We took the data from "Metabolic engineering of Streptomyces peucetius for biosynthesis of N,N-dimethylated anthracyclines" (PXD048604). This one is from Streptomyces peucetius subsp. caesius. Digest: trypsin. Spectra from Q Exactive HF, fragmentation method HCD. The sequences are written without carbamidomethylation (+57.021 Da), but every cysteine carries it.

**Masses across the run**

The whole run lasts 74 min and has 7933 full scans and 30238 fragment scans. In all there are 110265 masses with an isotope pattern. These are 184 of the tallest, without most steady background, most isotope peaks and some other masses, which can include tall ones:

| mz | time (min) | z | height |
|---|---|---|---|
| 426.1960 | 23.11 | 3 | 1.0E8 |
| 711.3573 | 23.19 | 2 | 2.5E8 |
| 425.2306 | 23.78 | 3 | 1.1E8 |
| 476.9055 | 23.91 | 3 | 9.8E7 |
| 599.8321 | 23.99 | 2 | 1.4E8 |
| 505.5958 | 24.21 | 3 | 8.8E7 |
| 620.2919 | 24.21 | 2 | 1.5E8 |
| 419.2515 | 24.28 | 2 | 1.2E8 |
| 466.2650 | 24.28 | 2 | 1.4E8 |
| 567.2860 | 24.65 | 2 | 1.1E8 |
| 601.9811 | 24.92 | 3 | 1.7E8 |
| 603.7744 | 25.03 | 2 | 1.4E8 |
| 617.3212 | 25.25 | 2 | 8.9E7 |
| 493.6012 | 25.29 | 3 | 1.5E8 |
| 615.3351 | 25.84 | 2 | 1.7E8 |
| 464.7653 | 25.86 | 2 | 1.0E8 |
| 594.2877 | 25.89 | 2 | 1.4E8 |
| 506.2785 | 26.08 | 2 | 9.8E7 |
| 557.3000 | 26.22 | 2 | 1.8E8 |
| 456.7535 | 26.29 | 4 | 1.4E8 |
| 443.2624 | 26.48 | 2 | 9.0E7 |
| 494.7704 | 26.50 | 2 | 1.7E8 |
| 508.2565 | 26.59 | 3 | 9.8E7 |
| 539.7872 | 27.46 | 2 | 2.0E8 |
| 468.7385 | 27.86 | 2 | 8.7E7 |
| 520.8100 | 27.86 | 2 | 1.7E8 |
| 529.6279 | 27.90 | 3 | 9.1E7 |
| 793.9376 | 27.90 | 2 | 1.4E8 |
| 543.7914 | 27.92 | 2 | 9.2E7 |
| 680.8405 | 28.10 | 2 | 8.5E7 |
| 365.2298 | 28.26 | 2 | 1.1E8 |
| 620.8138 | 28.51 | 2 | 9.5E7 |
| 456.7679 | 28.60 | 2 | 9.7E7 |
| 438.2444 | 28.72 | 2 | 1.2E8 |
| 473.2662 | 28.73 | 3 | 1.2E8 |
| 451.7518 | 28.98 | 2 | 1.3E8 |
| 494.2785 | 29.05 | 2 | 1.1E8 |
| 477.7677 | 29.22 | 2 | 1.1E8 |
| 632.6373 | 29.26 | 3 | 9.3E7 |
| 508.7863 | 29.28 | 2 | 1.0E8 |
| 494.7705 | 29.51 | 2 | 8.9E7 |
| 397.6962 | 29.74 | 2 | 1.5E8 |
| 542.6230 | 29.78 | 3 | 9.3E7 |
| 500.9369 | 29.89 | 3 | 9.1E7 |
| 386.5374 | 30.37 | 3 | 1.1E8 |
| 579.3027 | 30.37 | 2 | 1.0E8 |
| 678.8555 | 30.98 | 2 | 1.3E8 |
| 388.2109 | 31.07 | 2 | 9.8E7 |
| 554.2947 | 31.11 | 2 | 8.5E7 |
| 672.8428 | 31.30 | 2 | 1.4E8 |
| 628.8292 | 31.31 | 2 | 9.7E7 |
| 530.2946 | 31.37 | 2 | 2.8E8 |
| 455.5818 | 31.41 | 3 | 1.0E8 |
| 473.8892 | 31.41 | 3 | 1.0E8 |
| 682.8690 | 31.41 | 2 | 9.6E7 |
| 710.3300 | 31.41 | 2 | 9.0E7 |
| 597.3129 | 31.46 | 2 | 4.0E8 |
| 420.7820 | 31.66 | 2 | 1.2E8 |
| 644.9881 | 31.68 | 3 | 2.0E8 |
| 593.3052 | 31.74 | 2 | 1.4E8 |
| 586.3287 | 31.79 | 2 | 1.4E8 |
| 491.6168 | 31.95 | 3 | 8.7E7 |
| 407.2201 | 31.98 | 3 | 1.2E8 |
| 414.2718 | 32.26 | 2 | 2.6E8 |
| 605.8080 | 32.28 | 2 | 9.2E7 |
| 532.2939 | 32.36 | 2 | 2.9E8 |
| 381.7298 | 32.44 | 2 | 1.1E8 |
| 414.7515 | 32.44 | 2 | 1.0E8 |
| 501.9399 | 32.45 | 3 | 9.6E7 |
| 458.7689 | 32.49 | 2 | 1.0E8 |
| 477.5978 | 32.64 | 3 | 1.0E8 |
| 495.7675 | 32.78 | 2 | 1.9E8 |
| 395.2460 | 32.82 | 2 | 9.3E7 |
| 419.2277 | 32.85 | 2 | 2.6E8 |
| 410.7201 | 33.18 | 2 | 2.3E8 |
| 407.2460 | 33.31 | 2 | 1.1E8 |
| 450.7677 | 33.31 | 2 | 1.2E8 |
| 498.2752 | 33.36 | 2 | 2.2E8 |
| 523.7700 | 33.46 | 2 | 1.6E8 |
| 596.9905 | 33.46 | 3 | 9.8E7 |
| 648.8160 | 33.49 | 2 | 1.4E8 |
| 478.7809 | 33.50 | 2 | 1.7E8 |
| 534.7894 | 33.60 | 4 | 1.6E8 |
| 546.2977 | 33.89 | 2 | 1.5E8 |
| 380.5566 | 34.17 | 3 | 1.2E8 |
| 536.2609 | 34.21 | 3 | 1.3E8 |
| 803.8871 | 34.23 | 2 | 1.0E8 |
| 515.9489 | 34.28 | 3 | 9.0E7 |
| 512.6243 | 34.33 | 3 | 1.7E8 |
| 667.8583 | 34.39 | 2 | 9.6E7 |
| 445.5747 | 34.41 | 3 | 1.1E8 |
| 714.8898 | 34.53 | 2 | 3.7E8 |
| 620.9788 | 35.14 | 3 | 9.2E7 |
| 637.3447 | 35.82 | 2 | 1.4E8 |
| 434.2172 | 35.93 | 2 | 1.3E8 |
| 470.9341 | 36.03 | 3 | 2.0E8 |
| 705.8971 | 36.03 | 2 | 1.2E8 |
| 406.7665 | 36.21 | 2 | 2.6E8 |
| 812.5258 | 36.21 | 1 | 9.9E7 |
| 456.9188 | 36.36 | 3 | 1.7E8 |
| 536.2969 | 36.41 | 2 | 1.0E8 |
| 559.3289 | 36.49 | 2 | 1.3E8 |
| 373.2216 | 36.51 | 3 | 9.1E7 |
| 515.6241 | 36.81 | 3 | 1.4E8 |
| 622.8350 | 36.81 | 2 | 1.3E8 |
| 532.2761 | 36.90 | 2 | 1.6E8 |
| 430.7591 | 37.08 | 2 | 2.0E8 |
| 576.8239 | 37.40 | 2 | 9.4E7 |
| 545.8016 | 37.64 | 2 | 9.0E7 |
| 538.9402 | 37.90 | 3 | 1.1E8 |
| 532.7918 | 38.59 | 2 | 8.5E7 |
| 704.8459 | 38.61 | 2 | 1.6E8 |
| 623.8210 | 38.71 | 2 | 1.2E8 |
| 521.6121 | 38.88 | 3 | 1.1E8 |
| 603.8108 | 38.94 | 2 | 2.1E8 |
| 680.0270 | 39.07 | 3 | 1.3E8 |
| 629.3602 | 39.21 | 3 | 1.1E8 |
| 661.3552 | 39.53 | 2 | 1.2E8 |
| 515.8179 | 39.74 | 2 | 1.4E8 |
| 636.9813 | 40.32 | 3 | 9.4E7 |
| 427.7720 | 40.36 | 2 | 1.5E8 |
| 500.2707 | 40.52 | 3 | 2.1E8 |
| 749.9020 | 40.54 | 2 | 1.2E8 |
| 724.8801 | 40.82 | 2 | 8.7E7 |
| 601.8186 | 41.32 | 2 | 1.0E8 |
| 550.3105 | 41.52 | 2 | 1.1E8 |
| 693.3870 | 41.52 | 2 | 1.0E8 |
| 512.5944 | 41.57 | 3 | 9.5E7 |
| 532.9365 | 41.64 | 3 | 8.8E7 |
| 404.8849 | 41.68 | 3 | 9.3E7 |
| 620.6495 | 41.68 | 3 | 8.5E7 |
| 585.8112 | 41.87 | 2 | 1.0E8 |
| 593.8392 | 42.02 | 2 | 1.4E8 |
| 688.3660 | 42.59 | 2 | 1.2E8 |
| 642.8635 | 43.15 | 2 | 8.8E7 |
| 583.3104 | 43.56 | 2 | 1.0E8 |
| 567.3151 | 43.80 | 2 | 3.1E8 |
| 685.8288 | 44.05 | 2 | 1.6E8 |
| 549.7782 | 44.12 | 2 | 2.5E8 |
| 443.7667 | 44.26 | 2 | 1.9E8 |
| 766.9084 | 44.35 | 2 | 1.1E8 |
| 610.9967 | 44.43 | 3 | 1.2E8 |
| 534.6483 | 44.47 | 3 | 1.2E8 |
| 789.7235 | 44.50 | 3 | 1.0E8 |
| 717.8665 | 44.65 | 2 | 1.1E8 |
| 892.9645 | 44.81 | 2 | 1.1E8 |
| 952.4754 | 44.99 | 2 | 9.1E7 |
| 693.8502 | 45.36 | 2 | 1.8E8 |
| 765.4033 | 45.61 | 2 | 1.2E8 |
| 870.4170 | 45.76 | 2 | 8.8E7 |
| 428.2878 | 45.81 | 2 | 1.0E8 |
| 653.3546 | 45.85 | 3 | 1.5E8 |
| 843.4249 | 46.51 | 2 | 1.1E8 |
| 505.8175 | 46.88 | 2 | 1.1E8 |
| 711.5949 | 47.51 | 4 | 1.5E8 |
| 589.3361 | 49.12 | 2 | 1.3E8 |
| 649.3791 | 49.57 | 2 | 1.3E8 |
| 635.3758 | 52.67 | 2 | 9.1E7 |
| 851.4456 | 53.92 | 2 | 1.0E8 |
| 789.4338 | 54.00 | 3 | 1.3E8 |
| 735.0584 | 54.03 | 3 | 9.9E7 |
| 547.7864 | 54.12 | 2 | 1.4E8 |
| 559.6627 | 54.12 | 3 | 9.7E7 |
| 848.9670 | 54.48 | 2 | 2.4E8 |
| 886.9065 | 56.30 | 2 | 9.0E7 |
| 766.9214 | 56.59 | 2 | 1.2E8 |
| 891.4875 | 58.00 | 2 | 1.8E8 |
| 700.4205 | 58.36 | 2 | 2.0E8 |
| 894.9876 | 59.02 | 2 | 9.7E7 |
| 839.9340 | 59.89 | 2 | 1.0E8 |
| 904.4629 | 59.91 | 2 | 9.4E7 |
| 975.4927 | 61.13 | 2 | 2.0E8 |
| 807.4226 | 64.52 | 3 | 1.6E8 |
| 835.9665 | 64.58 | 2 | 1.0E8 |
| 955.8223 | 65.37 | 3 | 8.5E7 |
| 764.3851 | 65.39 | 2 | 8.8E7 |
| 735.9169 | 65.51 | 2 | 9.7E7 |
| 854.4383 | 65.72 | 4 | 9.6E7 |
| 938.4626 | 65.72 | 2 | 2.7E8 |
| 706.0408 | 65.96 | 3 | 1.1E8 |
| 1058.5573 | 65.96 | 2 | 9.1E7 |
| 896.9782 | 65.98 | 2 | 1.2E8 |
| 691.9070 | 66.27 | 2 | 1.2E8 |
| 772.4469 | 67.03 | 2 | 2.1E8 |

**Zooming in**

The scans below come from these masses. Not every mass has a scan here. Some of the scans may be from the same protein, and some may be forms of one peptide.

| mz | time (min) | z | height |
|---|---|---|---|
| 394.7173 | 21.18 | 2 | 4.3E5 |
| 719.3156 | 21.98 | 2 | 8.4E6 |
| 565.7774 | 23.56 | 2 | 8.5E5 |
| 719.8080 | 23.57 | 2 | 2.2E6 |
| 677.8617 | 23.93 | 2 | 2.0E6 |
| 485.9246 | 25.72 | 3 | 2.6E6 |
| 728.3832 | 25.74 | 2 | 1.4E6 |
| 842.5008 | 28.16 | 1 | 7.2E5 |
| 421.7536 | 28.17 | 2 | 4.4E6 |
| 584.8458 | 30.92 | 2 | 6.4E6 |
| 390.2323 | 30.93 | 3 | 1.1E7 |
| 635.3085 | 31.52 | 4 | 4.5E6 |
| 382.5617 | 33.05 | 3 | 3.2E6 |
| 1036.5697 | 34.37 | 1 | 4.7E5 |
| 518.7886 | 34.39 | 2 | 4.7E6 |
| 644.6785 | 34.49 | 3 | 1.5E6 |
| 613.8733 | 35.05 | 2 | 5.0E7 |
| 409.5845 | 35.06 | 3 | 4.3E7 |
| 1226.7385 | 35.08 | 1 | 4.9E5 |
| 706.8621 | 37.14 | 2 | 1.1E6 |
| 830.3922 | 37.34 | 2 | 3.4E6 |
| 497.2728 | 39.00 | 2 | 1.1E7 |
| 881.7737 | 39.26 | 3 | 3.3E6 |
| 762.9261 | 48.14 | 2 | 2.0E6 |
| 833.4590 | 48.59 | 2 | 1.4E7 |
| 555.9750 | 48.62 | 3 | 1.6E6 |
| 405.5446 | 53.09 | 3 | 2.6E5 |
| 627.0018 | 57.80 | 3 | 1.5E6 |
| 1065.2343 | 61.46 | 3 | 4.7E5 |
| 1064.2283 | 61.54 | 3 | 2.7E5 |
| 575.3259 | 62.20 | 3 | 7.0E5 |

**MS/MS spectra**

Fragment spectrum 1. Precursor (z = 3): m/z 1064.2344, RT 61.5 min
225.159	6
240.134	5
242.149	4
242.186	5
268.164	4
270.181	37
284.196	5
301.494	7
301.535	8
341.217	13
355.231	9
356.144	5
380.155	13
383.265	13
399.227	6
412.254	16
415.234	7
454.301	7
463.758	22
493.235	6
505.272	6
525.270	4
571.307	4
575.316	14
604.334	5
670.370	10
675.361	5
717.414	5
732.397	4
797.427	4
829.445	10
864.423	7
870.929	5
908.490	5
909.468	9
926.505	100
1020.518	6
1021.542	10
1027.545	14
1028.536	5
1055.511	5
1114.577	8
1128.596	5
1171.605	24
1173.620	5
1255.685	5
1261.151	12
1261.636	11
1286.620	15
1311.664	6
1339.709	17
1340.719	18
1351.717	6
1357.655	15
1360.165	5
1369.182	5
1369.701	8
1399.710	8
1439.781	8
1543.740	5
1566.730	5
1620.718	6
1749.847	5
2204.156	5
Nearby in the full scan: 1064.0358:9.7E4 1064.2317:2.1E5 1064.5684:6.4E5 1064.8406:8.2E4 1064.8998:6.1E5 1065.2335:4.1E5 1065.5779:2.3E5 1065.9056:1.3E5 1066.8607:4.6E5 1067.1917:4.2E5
First choice: AVVLADTPEELRQGLAAVADGSTPPGAVTGTAR
Chance of being right: 0.90
Assigned peaks:
* 242.15 = internal-GLA
* 242.19 = a(3)
* 270.18 = b(3)
* 284.20 = internal-VLA
* 355.23 = internal-LAAV
* 356.14 = internal-PEE
* 383.27 = b(4)
* 415.23 = y(9) 2+
* 454.30 = b(5)
* 463.76 = y(10) 2+
* 505.27 = y(5)
* 604.33 = y(6)
* 670.37 = b(7)
* 732.40 = y(8)
* 829.45 = y(9)
* 908.49 = y(10)-H2O
* 909.47 = y(10)-NH3
* 926.51 = y(10)
* 1027.55 = y(11)
* 1114.58 = y(12)
* 1171.61 = y(13)
* 1261.15 = y(26) 2+
* 1286.62 = y(14)
* 1311.66 = y(27) 2+
* 1357.66 = y(15)
* 1360.17 = y(28)-H2O 2+
* 1369.18 = y(28) 2+

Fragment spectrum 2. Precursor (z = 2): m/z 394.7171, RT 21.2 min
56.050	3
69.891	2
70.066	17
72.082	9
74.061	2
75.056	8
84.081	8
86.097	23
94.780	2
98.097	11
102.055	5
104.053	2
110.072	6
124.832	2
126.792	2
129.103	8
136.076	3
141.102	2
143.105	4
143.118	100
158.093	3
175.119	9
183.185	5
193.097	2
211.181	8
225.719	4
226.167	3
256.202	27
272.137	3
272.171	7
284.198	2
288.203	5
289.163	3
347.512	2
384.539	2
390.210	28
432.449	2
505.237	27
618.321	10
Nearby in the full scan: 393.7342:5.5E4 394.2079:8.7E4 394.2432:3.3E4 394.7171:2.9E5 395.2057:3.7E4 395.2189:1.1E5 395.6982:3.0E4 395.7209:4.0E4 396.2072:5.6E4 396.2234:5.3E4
First choice: none found

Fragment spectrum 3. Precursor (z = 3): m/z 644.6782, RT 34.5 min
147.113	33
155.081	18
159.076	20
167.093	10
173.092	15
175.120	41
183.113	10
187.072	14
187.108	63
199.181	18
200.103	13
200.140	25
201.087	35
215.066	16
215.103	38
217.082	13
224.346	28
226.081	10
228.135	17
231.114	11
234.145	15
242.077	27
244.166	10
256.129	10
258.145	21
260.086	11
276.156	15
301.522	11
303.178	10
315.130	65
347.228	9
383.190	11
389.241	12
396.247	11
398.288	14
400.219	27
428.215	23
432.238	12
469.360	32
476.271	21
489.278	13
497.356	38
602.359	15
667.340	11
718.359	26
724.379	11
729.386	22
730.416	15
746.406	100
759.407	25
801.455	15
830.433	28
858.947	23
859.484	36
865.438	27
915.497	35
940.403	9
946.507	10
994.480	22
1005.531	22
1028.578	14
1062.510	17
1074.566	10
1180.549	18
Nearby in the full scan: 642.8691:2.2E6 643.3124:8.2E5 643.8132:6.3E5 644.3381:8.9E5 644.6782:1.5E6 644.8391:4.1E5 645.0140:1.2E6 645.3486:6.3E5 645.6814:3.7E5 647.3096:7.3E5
First choice: RIKVPGTGEEFNQSLEK
Chance of being right: 0.99
Assigned peaks:
* 147.11 = y(1)
* 258.15 = y(2)-H2O
* 276.16 = y(2)
* 389.24 = y(3)
* 396.25 = b(8)-H2O 2+
* 398.29 = b(3)
* 469.36 = a(4)
* 476.27 = y(4)
* 497.36 = b(4)
* 718.36 = y(6)
* 865.44 = y(7)
* 994.48 = y(8)
* 1180.55 = y(10)

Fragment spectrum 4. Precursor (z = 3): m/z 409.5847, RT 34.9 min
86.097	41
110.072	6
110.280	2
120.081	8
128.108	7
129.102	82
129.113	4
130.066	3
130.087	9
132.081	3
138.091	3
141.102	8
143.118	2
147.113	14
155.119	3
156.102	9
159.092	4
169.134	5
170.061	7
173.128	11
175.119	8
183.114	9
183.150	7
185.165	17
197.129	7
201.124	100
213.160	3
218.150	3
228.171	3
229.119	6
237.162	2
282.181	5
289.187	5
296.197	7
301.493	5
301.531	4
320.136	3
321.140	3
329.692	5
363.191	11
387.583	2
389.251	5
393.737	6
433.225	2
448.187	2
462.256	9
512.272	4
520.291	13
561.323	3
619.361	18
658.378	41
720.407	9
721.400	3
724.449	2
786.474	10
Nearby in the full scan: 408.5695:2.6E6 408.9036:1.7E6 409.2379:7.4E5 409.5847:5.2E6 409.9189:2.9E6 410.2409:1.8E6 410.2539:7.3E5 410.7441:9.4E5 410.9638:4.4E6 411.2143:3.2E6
First choice: DILVKPVVSEK
Chance of being right: 0.99
Assigned peaks:
* 86.10 = imm(L/I)
* 129.10 = y(1)-H2O
* 130.09 = y(1)-NH3
* 147.11 = y(1)
* 169.13 = internal-PV-CO
* 185.17 = internal-LV-CO
* 197.13 = internal-PV
* 201.12 = a(2)
* 213.16 = internal-LV
* 228.17 = internal-VK
* 229.12 = b(2)
* 296.20 = internal-PVV
* 329.69 = y(6) 2+
* 363.19 = y(3)
* 393.74 = y(7) 2+
* 462.26 = y(4)
* 512.27 = internal-PVVSE
* 561.32 = y(5)
* 658.38 = y(6)
* 786.47 = y(7)

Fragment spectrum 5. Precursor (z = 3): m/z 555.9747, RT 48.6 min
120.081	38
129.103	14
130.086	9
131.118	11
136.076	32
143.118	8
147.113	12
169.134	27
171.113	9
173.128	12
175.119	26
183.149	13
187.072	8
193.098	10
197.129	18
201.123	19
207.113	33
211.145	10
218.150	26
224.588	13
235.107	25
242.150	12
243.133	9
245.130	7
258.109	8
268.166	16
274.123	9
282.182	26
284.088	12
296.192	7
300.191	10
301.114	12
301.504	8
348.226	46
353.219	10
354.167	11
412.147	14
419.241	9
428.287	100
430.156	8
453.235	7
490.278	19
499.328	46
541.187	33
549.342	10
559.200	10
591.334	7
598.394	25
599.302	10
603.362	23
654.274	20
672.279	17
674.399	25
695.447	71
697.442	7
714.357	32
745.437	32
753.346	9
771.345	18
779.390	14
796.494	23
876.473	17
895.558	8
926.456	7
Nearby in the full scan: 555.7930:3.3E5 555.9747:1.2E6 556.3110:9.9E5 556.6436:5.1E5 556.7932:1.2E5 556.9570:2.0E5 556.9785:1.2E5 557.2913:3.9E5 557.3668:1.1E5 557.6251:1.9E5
First choice: EGDQELVVTPVAPLAK
Chance of being right: 0.99
Assigned peaks:
* 129.10 = y(1)-H2O
* 130.09 = y(1)-NH3
* 143.12 = internal-VA-CO
* 147.11 = y(1)
* 169.13 = internal-PV-CO
* 171.11 = internal-VA
* 183.15 = internal-PL-CO
* 187.07 = b(2)
* 197.13 = internal-PV
* 201.12 = y(2)-NH3
* 211.15 = internal-PL
* 218.15 = y(2)
* 243.13 = internal-EL
* 258.11 = internal-QE
* 268.17 = internal-PVA
* 282.18 = internal-APL
* 284.09 = b(3)-H2O
* 300.19 = internal-VVT
* 301.11 = internal-GDQ
* 348.23 = y(7) 2+
* 353.22 = internal-APLA
* 412.15 = b(4)-H2O
* 428.29 = y(4)
* 430.16 = b(4)
* 499.33 = y(5)
* 541.19 = b(5)-H2O
* 549.34 = internal-PVAPLA
* 559.20 = b(5)
* 598.39 = y(6)
* 654.27 = b(6)-H2O
* 672.28 = b(6)
* 674.40 = y(13)-NH3 2+
* 695.45 = y(7)
* 753.35 = b(7)-H2O
* 771.35 = b(7)
* 796.49 = y(8)
* 895.56 = y(9)

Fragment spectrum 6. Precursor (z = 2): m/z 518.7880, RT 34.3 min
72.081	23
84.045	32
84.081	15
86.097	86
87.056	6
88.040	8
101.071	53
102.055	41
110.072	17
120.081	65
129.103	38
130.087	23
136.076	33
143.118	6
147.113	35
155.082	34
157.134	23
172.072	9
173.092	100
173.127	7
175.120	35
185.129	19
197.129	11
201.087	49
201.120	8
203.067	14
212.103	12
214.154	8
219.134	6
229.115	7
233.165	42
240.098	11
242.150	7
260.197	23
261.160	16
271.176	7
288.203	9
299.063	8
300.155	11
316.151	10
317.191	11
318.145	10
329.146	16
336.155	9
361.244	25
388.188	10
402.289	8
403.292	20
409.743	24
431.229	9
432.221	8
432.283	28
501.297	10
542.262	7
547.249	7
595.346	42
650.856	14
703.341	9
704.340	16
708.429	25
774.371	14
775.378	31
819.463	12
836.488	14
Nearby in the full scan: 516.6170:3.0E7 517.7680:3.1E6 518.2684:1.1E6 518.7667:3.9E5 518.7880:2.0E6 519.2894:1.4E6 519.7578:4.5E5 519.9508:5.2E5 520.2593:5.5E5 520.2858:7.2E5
First choice: AEQLYATLK
Chance of being right: 0.99
Assigned peaks:
* 84.05 = imm(E-H2O)
* 84.08 = imm(K-NH3)
* 86.10 = imm(L/I)
* 101.07 = imm(Q)
* 102.06 = imm(E)
* 129.10 = y(1)-H2O
* 130.09 = y(1)-NH3
* 136.08 = imm(Y)
* 147.11 = y(1)
* 173.09 = a(2)
* 201.09 = b(2)
* 260.20 = y(2)
* 318.15 = internal-YAT-H2O
* 329.15 = b(3)
* 336.16 = internal-YAT
* 361.24 = y(3)
* 409.74 = y(7)-H2O 2+
* 432.28 = y(4)
* 595.35 = y(5)
* 708.43 = y(6)
* 819.46 = y(7)-NH3
* 836.49 = y(7)

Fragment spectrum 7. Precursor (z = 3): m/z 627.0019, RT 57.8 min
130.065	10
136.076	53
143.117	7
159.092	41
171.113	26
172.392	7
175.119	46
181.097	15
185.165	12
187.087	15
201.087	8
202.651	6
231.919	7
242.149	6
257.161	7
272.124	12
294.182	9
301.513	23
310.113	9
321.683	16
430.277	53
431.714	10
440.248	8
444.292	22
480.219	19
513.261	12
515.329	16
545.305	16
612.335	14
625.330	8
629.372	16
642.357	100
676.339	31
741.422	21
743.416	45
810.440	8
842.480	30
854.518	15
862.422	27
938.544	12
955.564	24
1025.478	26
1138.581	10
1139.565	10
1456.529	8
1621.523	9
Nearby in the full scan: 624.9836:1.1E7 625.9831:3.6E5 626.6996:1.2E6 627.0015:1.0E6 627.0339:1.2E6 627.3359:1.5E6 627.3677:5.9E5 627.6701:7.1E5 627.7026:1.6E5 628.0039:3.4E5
First choice: VAHGDPVWYLVPDGVVR
Chance of being right: 0.99
Assigned peaks:
* 136.08 = imm(Y)
* 143.12 = a(2)
* 159.09 = imm(W)
* 171.11 = b(2)
* 175.12 = y(1)
* 257.16 = y(2)-NH3
* 272.12 = internal-DGV
* 310.11 = internal-HGD
* 321.68 = y(6) 2+
* 430.28 = y(4)
* 431.71 = b(8) 2+
* 480.22 = b(5)
* 545.31 = y(5)
* 625.33 = y(6)-NH3
* 642.36 = y(6)
* 676.34 = b(7)
* 741.42 = y(7)
* 854.52 = y(8)
* 862.42 = b(8)
* 1025.48 = b(9)
* 1138.58 = b(10)
Apparently also in the isolation window: VAAELGAPTILVNNAGVLR, charge 3, m/z 626.70; its peaks: b(3) 242.15, y(4) 444.29, y(5) 515.33, b(7) 612.34, y(6) 629.37, y(7) 743.42, b(9) 810.44, y(8) 842.48, y(9) 955.56

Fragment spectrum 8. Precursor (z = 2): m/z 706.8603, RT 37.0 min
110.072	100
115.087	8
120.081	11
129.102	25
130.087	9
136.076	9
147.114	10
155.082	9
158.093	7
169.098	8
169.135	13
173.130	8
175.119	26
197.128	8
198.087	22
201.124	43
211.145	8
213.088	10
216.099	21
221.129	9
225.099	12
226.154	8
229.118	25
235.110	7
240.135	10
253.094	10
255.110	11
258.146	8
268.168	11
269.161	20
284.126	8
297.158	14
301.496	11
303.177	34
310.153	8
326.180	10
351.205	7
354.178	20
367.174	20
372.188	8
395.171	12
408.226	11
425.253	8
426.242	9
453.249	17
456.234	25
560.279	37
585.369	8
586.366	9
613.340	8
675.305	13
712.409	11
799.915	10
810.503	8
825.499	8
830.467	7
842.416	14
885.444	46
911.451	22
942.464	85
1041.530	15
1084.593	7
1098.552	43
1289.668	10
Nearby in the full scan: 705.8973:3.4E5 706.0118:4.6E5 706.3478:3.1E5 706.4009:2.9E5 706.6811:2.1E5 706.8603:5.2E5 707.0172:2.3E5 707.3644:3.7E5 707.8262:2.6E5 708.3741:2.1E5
First choice: GGTVGVGPLDAADAGR
Chance of being right: 0.99
Assigned peaks:
* 158.09 = y(1)-NH3
* 175.12 = y(1)
* 198.09 = b(3)-H2O
* 216.10 = b(3)
* 240.14 = internal-GTV-H2O
* 258.15 = internal-GTV
* 268.17 = internal-GPL
* 297.16 = b(4)-H2O
* 303.18 = y(3)
* 354.18 = b(5)-H2O
* 372.19 = b(5)
* 453.25 = b(6)-H2O
* 560.28 = y(6)
* 675.31 = y(7)
* 885.44 = y(9)
* 942.46 = y(10)
* 1041.53 = y(11)
* 1098.55 = y(12)

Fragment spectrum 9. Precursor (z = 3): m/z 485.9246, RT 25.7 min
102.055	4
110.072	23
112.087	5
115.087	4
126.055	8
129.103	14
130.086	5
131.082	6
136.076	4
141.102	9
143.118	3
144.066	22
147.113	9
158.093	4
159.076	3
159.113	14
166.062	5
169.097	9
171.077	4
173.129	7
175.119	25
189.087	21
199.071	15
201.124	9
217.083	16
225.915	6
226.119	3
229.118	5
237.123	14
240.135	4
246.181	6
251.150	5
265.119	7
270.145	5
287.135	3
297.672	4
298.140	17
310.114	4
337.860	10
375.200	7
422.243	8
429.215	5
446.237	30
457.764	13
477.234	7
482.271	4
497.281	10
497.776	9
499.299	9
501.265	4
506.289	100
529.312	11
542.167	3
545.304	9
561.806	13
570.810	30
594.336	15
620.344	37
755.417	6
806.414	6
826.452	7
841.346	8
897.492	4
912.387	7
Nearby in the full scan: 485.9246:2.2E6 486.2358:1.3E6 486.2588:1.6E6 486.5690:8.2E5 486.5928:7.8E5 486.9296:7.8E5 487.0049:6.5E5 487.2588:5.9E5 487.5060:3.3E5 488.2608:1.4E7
First choice: DTVEPAASRPSLGR
Chance of being right: 0.99
Assigned peaks:
* 102.06 = imm(E)
* 112.09 = imm(R-NH3)
* 131.08 = internal-AS-CO
* 141.10 = internal-PA-CO
* 158.09 = y(1)-NH3
* 159.08 = internal-AS
* 169.10 = internal-PA
* 173.13 = internal-TV-CO
* 175.12 = y(1)
* 189.09 = a(2)
* 199.07 = b(2)-H2O
* 201.12 = internal-TV
* 217.08 = b(2)
* 229.12 = internal-VE
* 240.14 = internal-PAA
* 298.14 = b(3)-H2O
* 422.24 = y(8) 2+
* 457.76 = y(9) 2+
* 497.28 = y(10)-H2O 2+
* 497.78 = y(10)-NH3 2+
* 506.29 = y(10) 2+
* 529.31 = y(5)
* 561.81 = y(11)-H2O 2+
* 570.81 = y(11) 2+
* 620.34 = y(12) 2+
* 755.42 = y(7)-NH3
* 826.45 = y(8)-NH3
* 897.49 = y(9)-NH3

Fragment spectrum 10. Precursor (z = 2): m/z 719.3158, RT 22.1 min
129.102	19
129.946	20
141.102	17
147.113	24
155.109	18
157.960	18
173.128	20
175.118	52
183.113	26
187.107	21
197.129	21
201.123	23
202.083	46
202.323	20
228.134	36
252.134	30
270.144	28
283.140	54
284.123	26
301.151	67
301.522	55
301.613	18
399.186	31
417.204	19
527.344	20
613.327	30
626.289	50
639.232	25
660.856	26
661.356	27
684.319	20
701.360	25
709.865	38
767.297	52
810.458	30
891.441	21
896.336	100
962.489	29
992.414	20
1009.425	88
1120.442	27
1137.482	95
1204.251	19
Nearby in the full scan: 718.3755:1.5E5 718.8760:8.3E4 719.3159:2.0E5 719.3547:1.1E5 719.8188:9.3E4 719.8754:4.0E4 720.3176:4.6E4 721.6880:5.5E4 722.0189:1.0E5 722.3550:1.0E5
First choice: NSVQIEQCSGCR
Chance of being right: 0.99
Assigned peaks:
* 175.12 = y(1)
* 187.11 = internal-SV
* 202.08 = b(2)
* 228.13 = internal-VQ
* 283.14 = b(3)-H2O
* 284.12 = b(3)-NH3
* 301.15 = b(3)
* 639.23 = y(5)
* 767.30 = y(6)
* 896.34 = y(7)
* 1009.43 = y(8)
* 1120.44 = y(9)-NH3
* 1137.48 = y(9)

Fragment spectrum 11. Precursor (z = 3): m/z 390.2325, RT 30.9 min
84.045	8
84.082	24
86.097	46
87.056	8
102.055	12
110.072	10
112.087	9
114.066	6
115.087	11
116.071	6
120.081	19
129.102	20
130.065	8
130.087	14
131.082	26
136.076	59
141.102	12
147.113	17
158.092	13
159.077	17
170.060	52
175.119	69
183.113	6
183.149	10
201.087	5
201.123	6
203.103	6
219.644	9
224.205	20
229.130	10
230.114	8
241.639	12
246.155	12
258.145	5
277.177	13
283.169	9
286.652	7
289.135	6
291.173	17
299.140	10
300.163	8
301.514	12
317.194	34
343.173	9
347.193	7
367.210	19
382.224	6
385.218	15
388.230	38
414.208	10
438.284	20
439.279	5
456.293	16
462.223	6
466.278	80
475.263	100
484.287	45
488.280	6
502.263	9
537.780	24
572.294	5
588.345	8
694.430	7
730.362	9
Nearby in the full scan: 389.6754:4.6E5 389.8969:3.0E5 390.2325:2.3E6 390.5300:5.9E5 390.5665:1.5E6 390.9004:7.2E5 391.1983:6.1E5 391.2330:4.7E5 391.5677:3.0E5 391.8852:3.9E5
First choice: EVRVPLSAAAR
Chance of being right: 0.99
Assigned peaks:
* 84.05 = imm(E-H2O)
* 86.10 = imm(L/I)
* 102.06 = a(1)
* 112.09 = imm(R-NH3)
* 131.08 = internal-SA-CO
* 158.09 = y(1)-NH3
* 159.08 = internal-SA
* 175.12 = y(1)
* 201.12 = a(2)
* 229.13 = y(2)-NH3
* 230.11 = internal-SAA
* 246.16 = y(2)
* 291.17 = b(5) 2+
* 300.16 = y(3)-NH3
* 317.19 = y(3)
* 367.21 = b(3)-H2O
* 382.22 = b(7)-H2O 2+
* 385.22 = b(3)
* 388.23 = y(4)
* 456.29 = a(4)
* 466.28 = b(4)-H2O
* 475.26 = y(5)
* 484.29 = b(4)
* 588.35 = y(6)
* 694.43 = b(6)

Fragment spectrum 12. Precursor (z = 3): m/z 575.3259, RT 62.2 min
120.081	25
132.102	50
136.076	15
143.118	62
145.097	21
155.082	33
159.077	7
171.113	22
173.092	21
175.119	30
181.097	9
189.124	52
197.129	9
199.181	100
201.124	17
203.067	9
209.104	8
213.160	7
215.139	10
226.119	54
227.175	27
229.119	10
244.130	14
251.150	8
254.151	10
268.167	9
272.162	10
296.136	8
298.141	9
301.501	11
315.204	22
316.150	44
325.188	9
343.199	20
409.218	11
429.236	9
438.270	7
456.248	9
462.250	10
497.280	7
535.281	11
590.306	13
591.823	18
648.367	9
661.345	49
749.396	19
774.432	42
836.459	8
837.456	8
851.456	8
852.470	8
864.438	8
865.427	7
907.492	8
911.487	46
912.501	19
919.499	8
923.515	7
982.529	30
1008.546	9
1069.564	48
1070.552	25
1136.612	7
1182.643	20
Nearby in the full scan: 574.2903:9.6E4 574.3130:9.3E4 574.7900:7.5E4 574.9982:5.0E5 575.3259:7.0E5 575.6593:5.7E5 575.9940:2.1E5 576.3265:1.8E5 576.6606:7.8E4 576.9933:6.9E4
First choice: LLSDILSAHLAQMGVR
Chance of being right: 0.99
Assigned peaks:
* 175.12 = y(1)
* 199.18 = a(2)
* 227.18 = b(2)
* 254.15 = internal-LSA-H2O
* 272.16 = internal-LSA
* 296.14 = internal-SAH
* 298.14 = internal-LSD-H2O
* 316.15 = internal-LSD
* 409.22 = internal-LSAH
* 429.24 = b(4)
* 456.25 = y(8) 2+
* 462.25 = y(4)
* 535.28 = y(10) 2+
* 590.31 = y(5)
* 591.82 = y(11) 2+
* 648.37 = y(12) 2+
* 661.35 = y(6)
* 749.40 = y(14) 2+
* 774.43 = y(7)
* 911.49 = y(8)
* 982.53 = y(9)
* 1069.56 = y(10)
* 1182.64 = y(11)

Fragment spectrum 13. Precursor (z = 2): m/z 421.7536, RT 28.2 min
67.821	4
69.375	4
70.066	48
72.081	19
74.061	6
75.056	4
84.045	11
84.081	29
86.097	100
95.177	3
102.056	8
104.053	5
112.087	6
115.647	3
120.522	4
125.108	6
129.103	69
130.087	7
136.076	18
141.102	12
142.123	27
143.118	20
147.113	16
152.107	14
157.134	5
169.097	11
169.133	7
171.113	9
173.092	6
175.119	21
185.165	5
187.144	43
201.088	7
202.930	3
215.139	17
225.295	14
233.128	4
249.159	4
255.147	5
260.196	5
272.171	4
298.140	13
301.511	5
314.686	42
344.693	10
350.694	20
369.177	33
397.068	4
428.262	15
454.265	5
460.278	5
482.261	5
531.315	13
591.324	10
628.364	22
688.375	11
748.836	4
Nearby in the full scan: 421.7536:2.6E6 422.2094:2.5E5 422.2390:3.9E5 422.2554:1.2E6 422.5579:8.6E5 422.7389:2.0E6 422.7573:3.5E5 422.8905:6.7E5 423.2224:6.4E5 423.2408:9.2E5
First choice: LTPAEAIK
Chance of being right: 0.98
Assigned peaks:
* 70.07 = imm(P)
* 74.06 = imm(T)
* 84.05 = imm(E-H2O)
* 84.08 = imm(K-NH3)
* 86.10 = imm(L/I)
* 102.06 = imm(E)
* 129.10 = y(1)-H2O
* 130.09 = y(1)-NH3
* 147.11 = y(1)
* 187.14 = a(2)
* 215.14 = b(2)
* 260.20 = y(2)
* 298.14 = internal-PAE
* 314.69 = y(6) 2+
* 369.18 = internal-PAEA
* 460.28 = y(4)
* 482.26 = internal-PAEAI
* 531.32 = y(5)
* 628.36 = y(6)

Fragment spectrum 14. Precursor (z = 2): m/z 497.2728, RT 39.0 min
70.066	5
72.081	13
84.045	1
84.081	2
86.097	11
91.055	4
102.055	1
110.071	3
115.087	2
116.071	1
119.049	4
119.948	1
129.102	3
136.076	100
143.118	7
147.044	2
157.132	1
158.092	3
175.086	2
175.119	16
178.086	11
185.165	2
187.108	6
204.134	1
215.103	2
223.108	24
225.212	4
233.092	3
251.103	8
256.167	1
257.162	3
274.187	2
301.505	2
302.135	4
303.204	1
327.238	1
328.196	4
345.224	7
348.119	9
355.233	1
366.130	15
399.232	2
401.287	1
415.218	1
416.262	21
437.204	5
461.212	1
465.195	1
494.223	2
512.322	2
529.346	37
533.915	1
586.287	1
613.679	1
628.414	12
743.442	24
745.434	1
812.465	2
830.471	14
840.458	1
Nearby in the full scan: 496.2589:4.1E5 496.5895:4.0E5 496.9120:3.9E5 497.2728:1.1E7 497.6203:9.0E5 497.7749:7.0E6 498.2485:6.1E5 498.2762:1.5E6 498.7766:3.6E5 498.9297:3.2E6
First choice: YSDVLAAVR
Chance of being right: 0.99
Assigned peaks:
* 72.08 = imm(V)
* 86.10 = imm(L/I)
* 136.08 = imm(Y)
* 158.09 = y(1)-NH3
* 175.12 = y(1)
* 187.11 = internal-DV-CO
* 215.10 = internal-DV
* 223.11 = a(2)
* 233.09 = b(2)-H2O
* 251.10 = b(2)
* 256.17 = internal-LAA
* 257.16 = y(2)-NH3
* 274.19 = y(2)
* 302.14 = internal-SDV
* 328.20 = y(3)-NH3
* 345.22 = y(3)
* 348.12 = b(3)-H2O
* 355.23 = internal-VLAA
* 366.13 = b(3)
* 399.23 = y(4)-NH3
* 415.22 = internal-SDVL
* 416.26 = y(4)
* 437.20 = a(4)
* 465.20 = b(4)
* 512.32 = y(5)-NH3
* 529.35 = y(5)
* 628.41 = y(6)
* 743.44 = y(7)
* 812.47 = y(8)-H2O
* 830.47 = y(8)

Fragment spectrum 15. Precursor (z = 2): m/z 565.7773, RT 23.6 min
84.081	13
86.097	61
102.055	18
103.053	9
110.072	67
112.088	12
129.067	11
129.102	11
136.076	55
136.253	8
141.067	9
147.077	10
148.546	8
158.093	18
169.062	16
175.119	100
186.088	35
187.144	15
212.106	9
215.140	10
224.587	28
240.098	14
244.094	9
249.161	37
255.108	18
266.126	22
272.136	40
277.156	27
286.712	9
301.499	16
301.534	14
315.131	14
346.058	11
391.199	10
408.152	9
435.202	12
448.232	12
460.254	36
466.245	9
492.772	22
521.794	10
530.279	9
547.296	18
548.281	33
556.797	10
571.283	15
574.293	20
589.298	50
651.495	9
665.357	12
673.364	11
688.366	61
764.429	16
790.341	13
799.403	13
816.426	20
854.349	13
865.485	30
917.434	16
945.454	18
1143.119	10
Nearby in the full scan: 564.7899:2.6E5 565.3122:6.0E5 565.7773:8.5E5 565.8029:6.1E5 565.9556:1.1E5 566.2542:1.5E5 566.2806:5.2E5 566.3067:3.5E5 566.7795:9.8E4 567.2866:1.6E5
First choice: ANEQVEGLDR
Chance of being right: 0.99
Assigned peaks:
* 86.10 = imm(L/I)
* 102.06 = imm(E)
* 112.09 = imm(R-NH3)
* 158.09 = a(2)
* 169.06 = b(2)-NH3
* 175.12 = y(1)
* 186.09 = b(2)
* 272.14 = y(2)-H2O
* 315.13 = b(3)
* 460.25 = y(4)
* 571.28 = y(5)-H2O
* 589.30 = y(5)
* 688.37 = y(6)
* 799.40 = y(7)-NH3
* 816.43 = y(7)

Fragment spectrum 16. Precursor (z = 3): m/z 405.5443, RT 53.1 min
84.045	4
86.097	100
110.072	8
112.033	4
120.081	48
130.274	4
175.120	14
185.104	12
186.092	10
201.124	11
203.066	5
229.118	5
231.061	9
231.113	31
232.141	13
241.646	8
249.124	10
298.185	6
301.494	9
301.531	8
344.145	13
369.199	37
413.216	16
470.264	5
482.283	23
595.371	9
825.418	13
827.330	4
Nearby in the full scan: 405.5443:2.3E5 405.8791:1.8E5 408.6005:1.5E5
First choice: EFIDDLLHGR
Chance of being right: 0.99
Assigned peaks:
* 84.05 = imm(E-H2O)
* 86.10 = imm(L/I)
* 110.07 = imm(H)
* 120.08 = imm(F)
* 175.12 = y(1)
* 185.10 = y(3) 2+
* 201.12 = internal-ID-CO
* 203.07 = internal-DD-CO
* 229.12 = internal-ID
* 231.06 = internal-DD
* 232.14 = y(2)
* 241.65 = y(4) 2+
* 249.12 = a(2)
* 298.19 = y(5) 2+
* 344.15 = internal-IDD
* 369.20 = y(3)
* 413.22 = y(7) 2+
* 482.28 = y(4)
* 595.37 = y(5)
* 825.42 = y(7)

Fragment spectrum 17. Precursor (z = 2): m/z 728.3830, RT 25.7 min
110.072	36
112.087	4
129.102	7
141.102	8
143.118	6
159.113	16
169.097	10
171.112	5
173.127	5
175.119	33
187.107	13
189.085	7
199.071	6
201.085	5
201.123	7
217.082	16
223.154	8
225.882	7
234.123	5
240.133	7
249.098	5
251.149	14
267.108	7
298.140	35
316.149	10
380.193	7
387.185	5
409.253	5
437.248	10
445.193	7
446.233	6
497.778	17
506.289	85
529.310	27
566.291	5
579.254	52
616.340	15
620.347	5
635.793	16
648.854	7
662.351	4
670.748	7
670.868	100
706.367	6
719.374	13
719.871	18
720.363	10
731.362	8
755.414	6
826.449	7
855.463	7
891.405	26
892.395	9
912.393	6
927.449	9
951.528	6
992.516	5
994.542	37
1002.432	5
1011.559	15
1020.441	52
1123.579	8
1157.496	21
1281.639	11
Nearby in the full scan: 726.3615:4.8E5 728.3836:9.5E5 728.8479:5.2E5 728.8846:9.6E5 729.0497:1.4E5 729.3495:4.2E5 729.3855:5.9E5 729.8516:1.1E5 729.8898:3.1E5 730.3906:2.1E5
Same neutral mass as scan 9, in a different charge state and at about the same time. Shared peaks include scan 9's b(2), y(1), y(5), y(10) 2+ and y(12) 2+.
First choice: DTVEPAASRPSLGR
Chance of being right: 0.90
Assigned peaks:
* 112.09 = imm(R-NH3)
* 141.10 = internal-PA-CO
* 143.12 = internal-LG-CO
* 169.10 = internal-PA
* 171.11 = internal-LG
* 173.13 = internal-TV-CO
* 175.12 = y(1)
* 189.09 = a(2)
* 199.07 = b(2)-H2O
* 201.12 = internal-TV
* 217.08 = b(2)
* 240.13 = internal-PAA
* 298.14 = b(3)-H2O
* 316.15 = b(3)
* 445.19 = b(4)
* 497.78 = y(10)-NH3 2+
* 506.29 = y(10) 2+
* 529.31 = y(5)
* 620.35 = y(12) 2+
* 662.35 = y(13)-NH3 2+
* 670.87 = y(13) 2+
* 719.37 = parent-H2O 2+
* 719.87 = parent-NH3 2+
* 755.41 = y(7)-NH3
* 826.45 = y(8)-NH3
* 927.45 = b(9)
* 994.54 = y(10)-NH3
* 1123.58 = y(11)-NH3
* 1281.64 = b(13)
Apparently also in the isolation window: SVLHECDAVAAER, charge 2, m/z 728.85; its peaks: b(2) 187.11, b(4) 437.25, y(4) 446.23, b(5) 566.29, y(6) 616.34, y(8) 891.41, b(8) 912.39, y(9) 1020.44, y(10) 1157.50

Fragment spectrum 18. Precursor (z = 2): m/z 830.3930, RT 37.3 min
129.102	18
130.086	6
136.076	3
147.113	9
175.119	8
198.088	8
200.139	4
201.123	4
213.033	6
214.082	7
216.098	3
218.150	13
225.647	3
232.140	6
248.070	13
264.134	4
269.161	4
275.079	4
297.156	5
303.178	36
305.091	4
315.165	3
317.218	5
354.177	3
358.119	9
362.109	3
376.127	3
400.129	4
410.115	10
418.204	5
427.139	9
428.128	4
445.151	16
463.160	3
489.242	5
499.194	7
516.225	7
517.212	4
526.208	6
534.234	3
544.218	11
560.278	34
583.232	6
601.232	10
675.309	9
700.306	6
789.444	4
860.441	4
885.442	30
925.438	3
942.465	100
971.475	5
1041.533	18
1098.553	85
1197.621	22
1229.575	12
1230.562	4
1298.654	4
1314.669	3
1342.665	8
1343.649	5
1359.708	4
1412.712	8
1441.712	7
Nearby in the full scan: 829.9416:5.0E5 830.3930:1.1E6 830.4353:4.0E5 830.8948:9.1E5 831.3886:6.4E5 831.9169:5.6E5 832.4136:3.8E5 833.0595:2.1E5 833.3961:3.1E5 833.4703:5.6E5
Compared with scan 8, the neutral mass is about 247.07 Da heavier. The peaks in common include scan 8's y(1), y(3), y(6), y(7), y(9), y(10), y(11) and y(12). Moved by the same mass: that scan's b(3) to 463.16 (b(5) here).
First choice: SCGGTVGVGPLDAADAGR
Chance of being right: 0.99
Assigned peaks:
* 175.12 = y(1)
* 198.09 = internal-GGT-H2O
* 201.12 = internal-TV
* 216.10 = internal-GGT
* 232.14 = y(2)
* 248.07 = b(2)
* 275.08 = internal-CGG
* 303.18 = y(3)
* 305.09 = b(3)
* 315.17 = internal-GGTV
* 362.11 = b(4)
* 376.13 = internal-CGGT
* 418.20 = y(4)
* 445.15 = b(5)-H2O
* 463.16 = b(5)
* 489.24 = y(5)
* 544.22 = b(6)-H2O
* 560.28 = y(6)
* 675.31 = y(7)
* 700.31 = b(8)-H2O
* 885.44 = y(9)
* 925.44 = y(10)-NH3
* 942.47 = y(10)
* 1041.53 = y(11)
* 1098.55 = y(12)
* 1197.62 = y(13)
* 1412.71 = y(16)

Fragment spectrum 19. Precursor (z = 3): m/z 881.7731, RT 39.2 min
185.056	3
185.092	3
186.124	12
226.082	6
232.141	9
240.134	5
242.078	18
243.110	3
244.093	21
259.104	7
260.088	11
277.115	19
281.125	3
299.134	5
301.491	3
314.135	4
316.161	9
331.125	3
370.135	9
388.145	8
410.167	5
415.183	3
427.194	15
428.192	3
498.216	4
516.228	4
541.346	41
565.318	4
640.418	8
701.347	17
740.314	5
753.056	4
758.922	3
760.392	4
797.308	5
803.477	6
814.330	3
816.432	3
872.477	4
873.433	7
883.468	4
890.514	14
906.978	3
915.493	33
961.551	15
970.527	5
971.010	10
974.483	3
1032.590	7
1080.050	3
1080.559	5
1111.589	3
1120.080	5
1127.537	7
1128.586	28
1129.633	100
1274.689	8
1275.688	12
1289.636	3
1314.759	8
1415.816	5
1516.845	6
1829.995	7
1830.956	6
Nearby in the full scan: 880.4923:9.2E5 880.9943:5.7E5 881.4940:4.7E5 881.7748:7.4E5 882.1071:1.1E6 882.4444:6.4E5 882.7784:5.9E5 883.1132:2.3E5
First choice: GSDQPSNQPTDTTGKPAASYVPLVGR
Chance of being right: 0.99
Assigned peaks:
* 185.09 = internal-PS
* 186.12 = internal-GK
* 232.14 = y(2)
* 240.13 = internal-PAA
* 242.08 = b(3)-H2O
* 243.11 = internal-NQ
* 244.09 = internal-DQ
* 260.09 = b(3)
* 281.13 = internal-PSN-H2O
* 299.13 = internal-PSN
* 314.14 = internal-PTD
* 331.13 = internal-SDQ
* 370.14 = b(4)-H2O
* 388.15 = b(4)
* 415.18 = internal-PTDT
* 427.19 = internal-QPSN
* 516.23 = internal-PTDTT
* 541.35 = y(5)
* 565.32 = y(11) 2+
* 640.42 = y(6)
* 758.92 = y(15) 2+
* 797.31 = b(8)-NH3
* 803.48 = y(7)
* 814.33 = b(8)
* 816.43 = y(16) 2+
* 890.51 = y(8)
* 906.98 = y(18)-NH3 2+
* 915.49 = y(18) 2+
* 961.55 = y(9)
* 970.53 = y(19)-H2O 2+
* 971.01 = y(19)-NH3 2+
* 1032.59 = y(10)
* 1080.05 = y(21) 2+
* 1080.56 = y(21) 2+ isotope
* 1120.08 = y(22)-NH3 2+
* 1128.59 = y(22) 2+
* 1129.63 = y(11)
* 1314.76 = y(13)
* 1415.82 = y(14)
* 1516.85 = y(15)
* 1830.00 = y(18)

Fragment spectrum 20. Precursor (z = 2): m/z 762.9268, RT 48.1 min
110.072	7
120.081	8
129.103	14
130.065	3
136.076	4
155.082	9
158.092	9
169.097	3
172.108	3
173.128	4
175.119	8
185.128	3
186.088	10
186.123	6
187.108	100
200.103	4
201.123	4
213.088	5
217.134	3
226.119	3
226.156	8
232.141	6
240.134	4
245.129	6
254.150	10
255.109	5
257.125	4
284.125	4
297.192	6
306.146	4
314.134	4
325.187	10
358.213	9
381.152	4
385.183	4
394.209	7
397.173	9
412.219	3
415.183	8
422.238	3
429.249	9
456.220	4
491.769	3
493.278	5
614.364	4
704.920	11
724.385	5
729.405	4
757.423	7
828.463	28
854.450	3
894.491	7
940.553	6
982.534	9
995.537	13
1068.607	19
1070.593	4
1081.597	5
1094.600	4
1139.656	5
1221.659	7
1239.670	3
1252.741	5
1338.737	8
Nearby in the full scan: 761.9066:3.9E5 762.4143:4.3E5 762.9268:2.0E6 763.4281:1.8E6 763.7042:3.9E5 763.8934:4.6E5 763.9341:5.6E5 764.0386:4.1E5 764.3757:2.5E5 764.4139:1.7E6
First choice: VN(deam)GKPFLAPGVASVPA
Chance of being right: 0.75
Lower-ranked matches: anything else [0.25]
Assigned peaks:
* 120.08 = imm(F)
* 169.10 = y(2)-H2O
* 187.11 = y(2)
* 226.12 = internal-APG
* 254.15 = internal-PGV
* 325.19 = internal-APGV
* 358.21 = internal-PFL
* 412.22 = internal-PGVAS
* 429.25 = internal-PFLA
* 491.77 = b(10) 2+
* 757.42 = b(7)
* 828.46 = b(8)
* 982.53 = b(10)
* 1081.60 = b(11)
* 1221.66 = b(13)-H2O
* 1239.67 = b(13)
* 1338.74 = b(14)

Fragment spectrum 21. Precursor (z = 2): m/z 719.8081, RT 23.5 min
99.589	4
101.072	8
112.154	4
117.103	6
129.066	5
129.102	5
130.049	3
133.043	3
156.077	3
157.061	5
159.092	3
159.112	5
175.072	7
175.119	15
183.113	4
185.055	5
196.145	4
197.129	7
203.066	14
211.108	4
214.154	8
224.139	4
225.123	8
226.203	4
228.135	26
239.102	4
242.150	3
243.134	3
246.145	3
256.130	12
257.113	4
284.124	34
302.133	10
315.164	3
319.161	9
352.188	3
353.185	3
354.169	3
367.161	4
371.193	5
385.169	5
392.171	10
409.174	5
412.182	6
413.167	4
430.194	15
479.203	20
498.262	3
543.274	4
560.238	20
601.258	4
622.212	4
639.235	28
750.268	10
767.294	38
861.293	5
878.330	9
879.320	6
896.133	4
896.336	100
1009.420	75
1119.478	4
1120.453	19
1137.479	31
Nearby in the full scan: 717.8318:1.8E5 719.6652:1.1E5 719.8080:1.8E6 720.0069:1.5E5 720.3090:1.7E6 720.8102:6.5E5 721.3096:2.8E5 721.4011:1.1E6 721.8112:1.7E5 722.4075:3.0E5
Against scan 10, this peptide measures about 0.98 Da heavier. Recurring here: scan 10's y(1), y(5), y(6), y(7), y(8) and y(9). Moved by the same mass: scan 10's b(2) to 203.07, b(3) to 302.13.
First choice: N(deam)SVQIEQCSGCR
Chance of being right: 0.99
Assigned peaks:
* 101.07 = imm(Q)
* 133.04 = imm(C(cam))
* 175.07 = a(2)
* 175.12 = y(1)
* 185.06 = b(2)-H2O
* 203.07 = b(2)
* 214.15 = internal-QI-CO
* 225.12 = internal-IE-H2O
* 228.14 = internal-VQ
* 242.15 = internal-QI
* 243.13 = internal-IE
* 284.12 = b(3)-H2O
* 302.13 = b(3)
* 371.19 = internal-QIE
* 392.17 = y(3)
* 412.18 = b(4)-H2O
* 413.17 = b(4)-NH3
* 430.19 = b(4)
* 479.20 = y(4)
* 543.27 = b(5)
* 560.24 = y(9)-H2O 2+
* 622.21 = y(5)-NH3
* 639.24 = y(5)
* 750.27 = y(6)-NH3
* 767.29 = y(6)
* 878.33 = y(7)-H2O
* 896.34 = y(7)
* 1009.42 = y(8)
* 1119.48 = y(9)-H2O
* 1120.45 = y(9)-NH3
* 1137.48 = y(9)

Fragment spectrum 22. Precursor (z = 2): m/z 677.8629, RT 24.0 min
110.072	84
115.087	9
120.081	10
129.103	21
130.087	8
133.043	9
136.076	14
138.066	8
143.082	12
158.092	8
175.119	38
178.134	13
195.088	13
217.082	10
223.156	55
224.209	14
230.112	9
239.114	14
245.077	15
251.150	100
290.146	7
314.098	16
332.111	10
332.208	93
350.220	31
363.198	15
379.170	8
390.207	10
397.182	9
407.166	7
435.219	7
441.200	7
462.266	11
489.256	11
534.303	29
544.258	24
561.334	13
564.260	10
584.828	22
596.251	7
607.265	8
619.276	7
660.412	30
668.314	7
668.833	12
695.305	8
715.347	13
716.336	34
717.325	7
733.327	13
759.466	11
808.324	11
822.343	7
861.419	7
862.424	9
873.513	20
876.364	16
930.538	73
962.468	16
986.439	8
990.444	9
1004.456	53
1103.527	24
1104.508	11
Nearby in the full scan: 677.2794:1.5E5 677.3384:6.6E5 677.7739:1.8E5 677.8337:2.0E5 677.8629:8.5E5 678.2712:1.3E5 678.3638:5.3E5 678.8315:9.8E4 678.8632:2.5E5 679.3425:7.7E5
First choice: ADTHGNVVVVSTR
Chance of being right: 0.90
Assigned peaks:
* 110.07 = imm(H)
* 158.09 = y(1)-NH3
* 175.12 = y(1)
* 363.20 = y(3)
* 407.17 = b(4)-H2O
* 462.27 = y(4)
* 534.30 = y(10) 2+
* 561.33 = y(5)
* 584.83 = y(11) 2+
* 596.25 = b(6)
* 660.41 = y(6)
* 695.31 = b(7)
* 759.47 = y(7)
* 873.51 = y(8)
* 930.54 = y(9)

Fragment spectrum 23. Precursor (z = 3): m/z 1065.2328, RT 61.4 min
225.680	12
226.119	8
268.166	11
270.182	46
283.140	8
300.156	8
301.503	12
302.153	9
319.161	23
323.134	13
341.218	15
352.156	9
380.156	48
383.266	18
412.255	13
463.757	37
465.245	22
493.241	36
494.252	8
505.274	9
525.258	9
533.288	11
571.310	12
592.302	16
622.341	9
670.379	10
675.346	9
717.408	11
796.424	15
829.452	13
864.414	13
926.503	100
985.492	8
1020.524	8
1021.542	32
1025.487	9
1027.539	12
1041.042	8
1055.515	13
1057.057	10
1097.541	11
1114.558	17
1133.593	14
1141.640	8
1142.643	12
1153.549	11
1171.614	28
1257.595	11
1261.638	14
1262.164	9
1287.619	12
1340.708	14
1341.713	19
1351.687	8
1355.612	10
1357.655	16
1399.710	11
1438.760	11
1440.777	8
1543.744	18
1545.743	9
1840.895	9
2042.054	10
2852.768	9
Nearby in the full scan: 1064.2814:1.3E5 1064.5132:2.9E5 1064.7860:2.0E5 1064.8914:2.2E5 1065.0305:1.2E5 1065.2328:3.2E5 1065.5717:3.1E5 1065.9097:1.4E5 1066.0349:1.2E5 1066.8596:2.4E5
First choice: AVVLADTPEELRQGLAAVADGSTPPGAVTGTAR picked at isotope +3
Chance of being right: 0.65
Lower-ranked matches: AVVLADTPEELRQ(deam)GLAAVADGSTPPGAVTGTAR picked at isotope +2 [0.20]
A deamidated peptide is hard to tell from a heavier isotope of the unmodified one.
Assigned peaks, taking the likeliest candidate:
* 226.12 = internal-PGA
* 270.18 = b(3)
* 300.16 = internal-LAD
* 383.27 = b(4)
* 463.76 = y(10) 2+
* 505.27 = y(5)
* 670.38 = b(7)
* 829.45 = y(9)
* 926.50 = y(10)
* 1171.61 = y(13)
* 1357.66 = y(15)

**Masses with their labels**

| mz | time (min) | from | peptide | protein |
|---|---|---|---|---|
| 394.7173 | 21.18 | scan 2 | unknown | - |
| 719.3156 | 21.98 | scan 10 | NSVQIEQCSGCR | - |
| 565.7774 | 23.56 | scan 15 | ANEQVEGLDR | corA |
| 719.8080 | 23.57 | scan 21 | N(deam)SVQIEQCSGCR | - |
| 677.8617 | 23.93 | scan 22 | ADTHGNVVVVSTR | - |
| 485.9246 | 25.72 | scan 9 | DTVEPAASRPSLGR | - |
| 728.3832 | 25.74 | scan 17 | DTVEPAASRPSLGR | - |
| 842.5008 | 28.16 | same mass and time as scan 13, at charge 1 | LTPAEAIK | - |
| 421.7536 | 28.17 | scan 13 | LTPAEAIK | - |
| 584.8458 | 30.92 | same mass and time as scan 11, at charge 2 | EVRVPLSAAAR | - |
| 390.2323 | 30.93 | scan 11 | EVRVPLSAAAR | - |
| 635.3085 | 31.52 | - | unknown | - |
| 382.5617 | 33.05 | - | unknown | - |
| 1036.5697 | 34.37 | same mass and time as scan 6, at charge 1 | AEQLYATLK | Peptidyl-prolyl cis-trans isomerase (A0ABY6IAR4) |
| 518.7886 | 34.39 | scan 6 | AEQLYATLK | Peptidyl-prolyl cis-trans isomerase (A0ABY6IAR4) |
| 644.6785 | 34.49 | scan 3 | RIKVPGTGEEFNQSLEK | - |
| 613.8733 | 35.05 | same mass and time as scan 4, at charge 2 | DILVKPVVSEK | - |
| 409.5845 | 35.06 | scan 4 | DILVKPVVSEK | - |
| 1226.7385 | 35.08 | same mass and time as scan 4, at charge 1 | DILVKPVVSEK | - |
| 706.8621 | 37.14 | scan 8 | GGTVGVGPLDAADAGR | VOC family protein (A0ABY6IG75) |
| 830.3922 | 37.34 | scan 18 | SCGGTVGVGPLDAADAGR | VOC family protein (A0ABY6IG75) |
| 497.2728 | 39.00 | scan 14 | YSDVLAAVR | - |
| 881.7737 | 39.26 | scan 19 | GSDQPSNQPTDTTGKPAASYVPLVGR | - |
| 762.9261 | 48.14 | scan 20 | VN(deam)GKPFLAPGVASVPA (uncertain) | - |
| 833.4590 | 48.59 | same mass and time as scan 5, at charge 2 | EGDQELVVTPVAPLAK | - |
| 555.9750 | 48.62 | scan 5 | EGDQELVVTPVAPLAK | - |
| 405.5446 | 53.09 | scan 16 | EFIDDLLHGR | - |
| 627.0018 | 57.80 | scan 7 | VAHGDPVWYLVPDGVVR | - |
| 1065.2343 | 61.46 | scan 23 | AVVLADTPEELRQGLAAVADGSTPPGAVTGTAR picked at isotope +3 (uncertain) | - |
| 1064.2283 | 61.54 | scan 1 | AVVLADTPEELRQGLAAVADGSTPPGAVTGTAR | - |
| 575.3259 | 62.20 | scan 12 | LLSDILSAHLAQMGVR | corA |

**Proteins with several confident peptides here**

- Scans 8 and 18: 2 peptides of VOC family protein (OGH68_27940, A0ABY6IG75). These scans cover residues 91-108 of its 257 residues.
- Scans 12 and 15: 2 peptides of Magnesium transport protein CorA (corA, A0ABY6I2P3). These scans cover residues 240-265 of its 330 residues.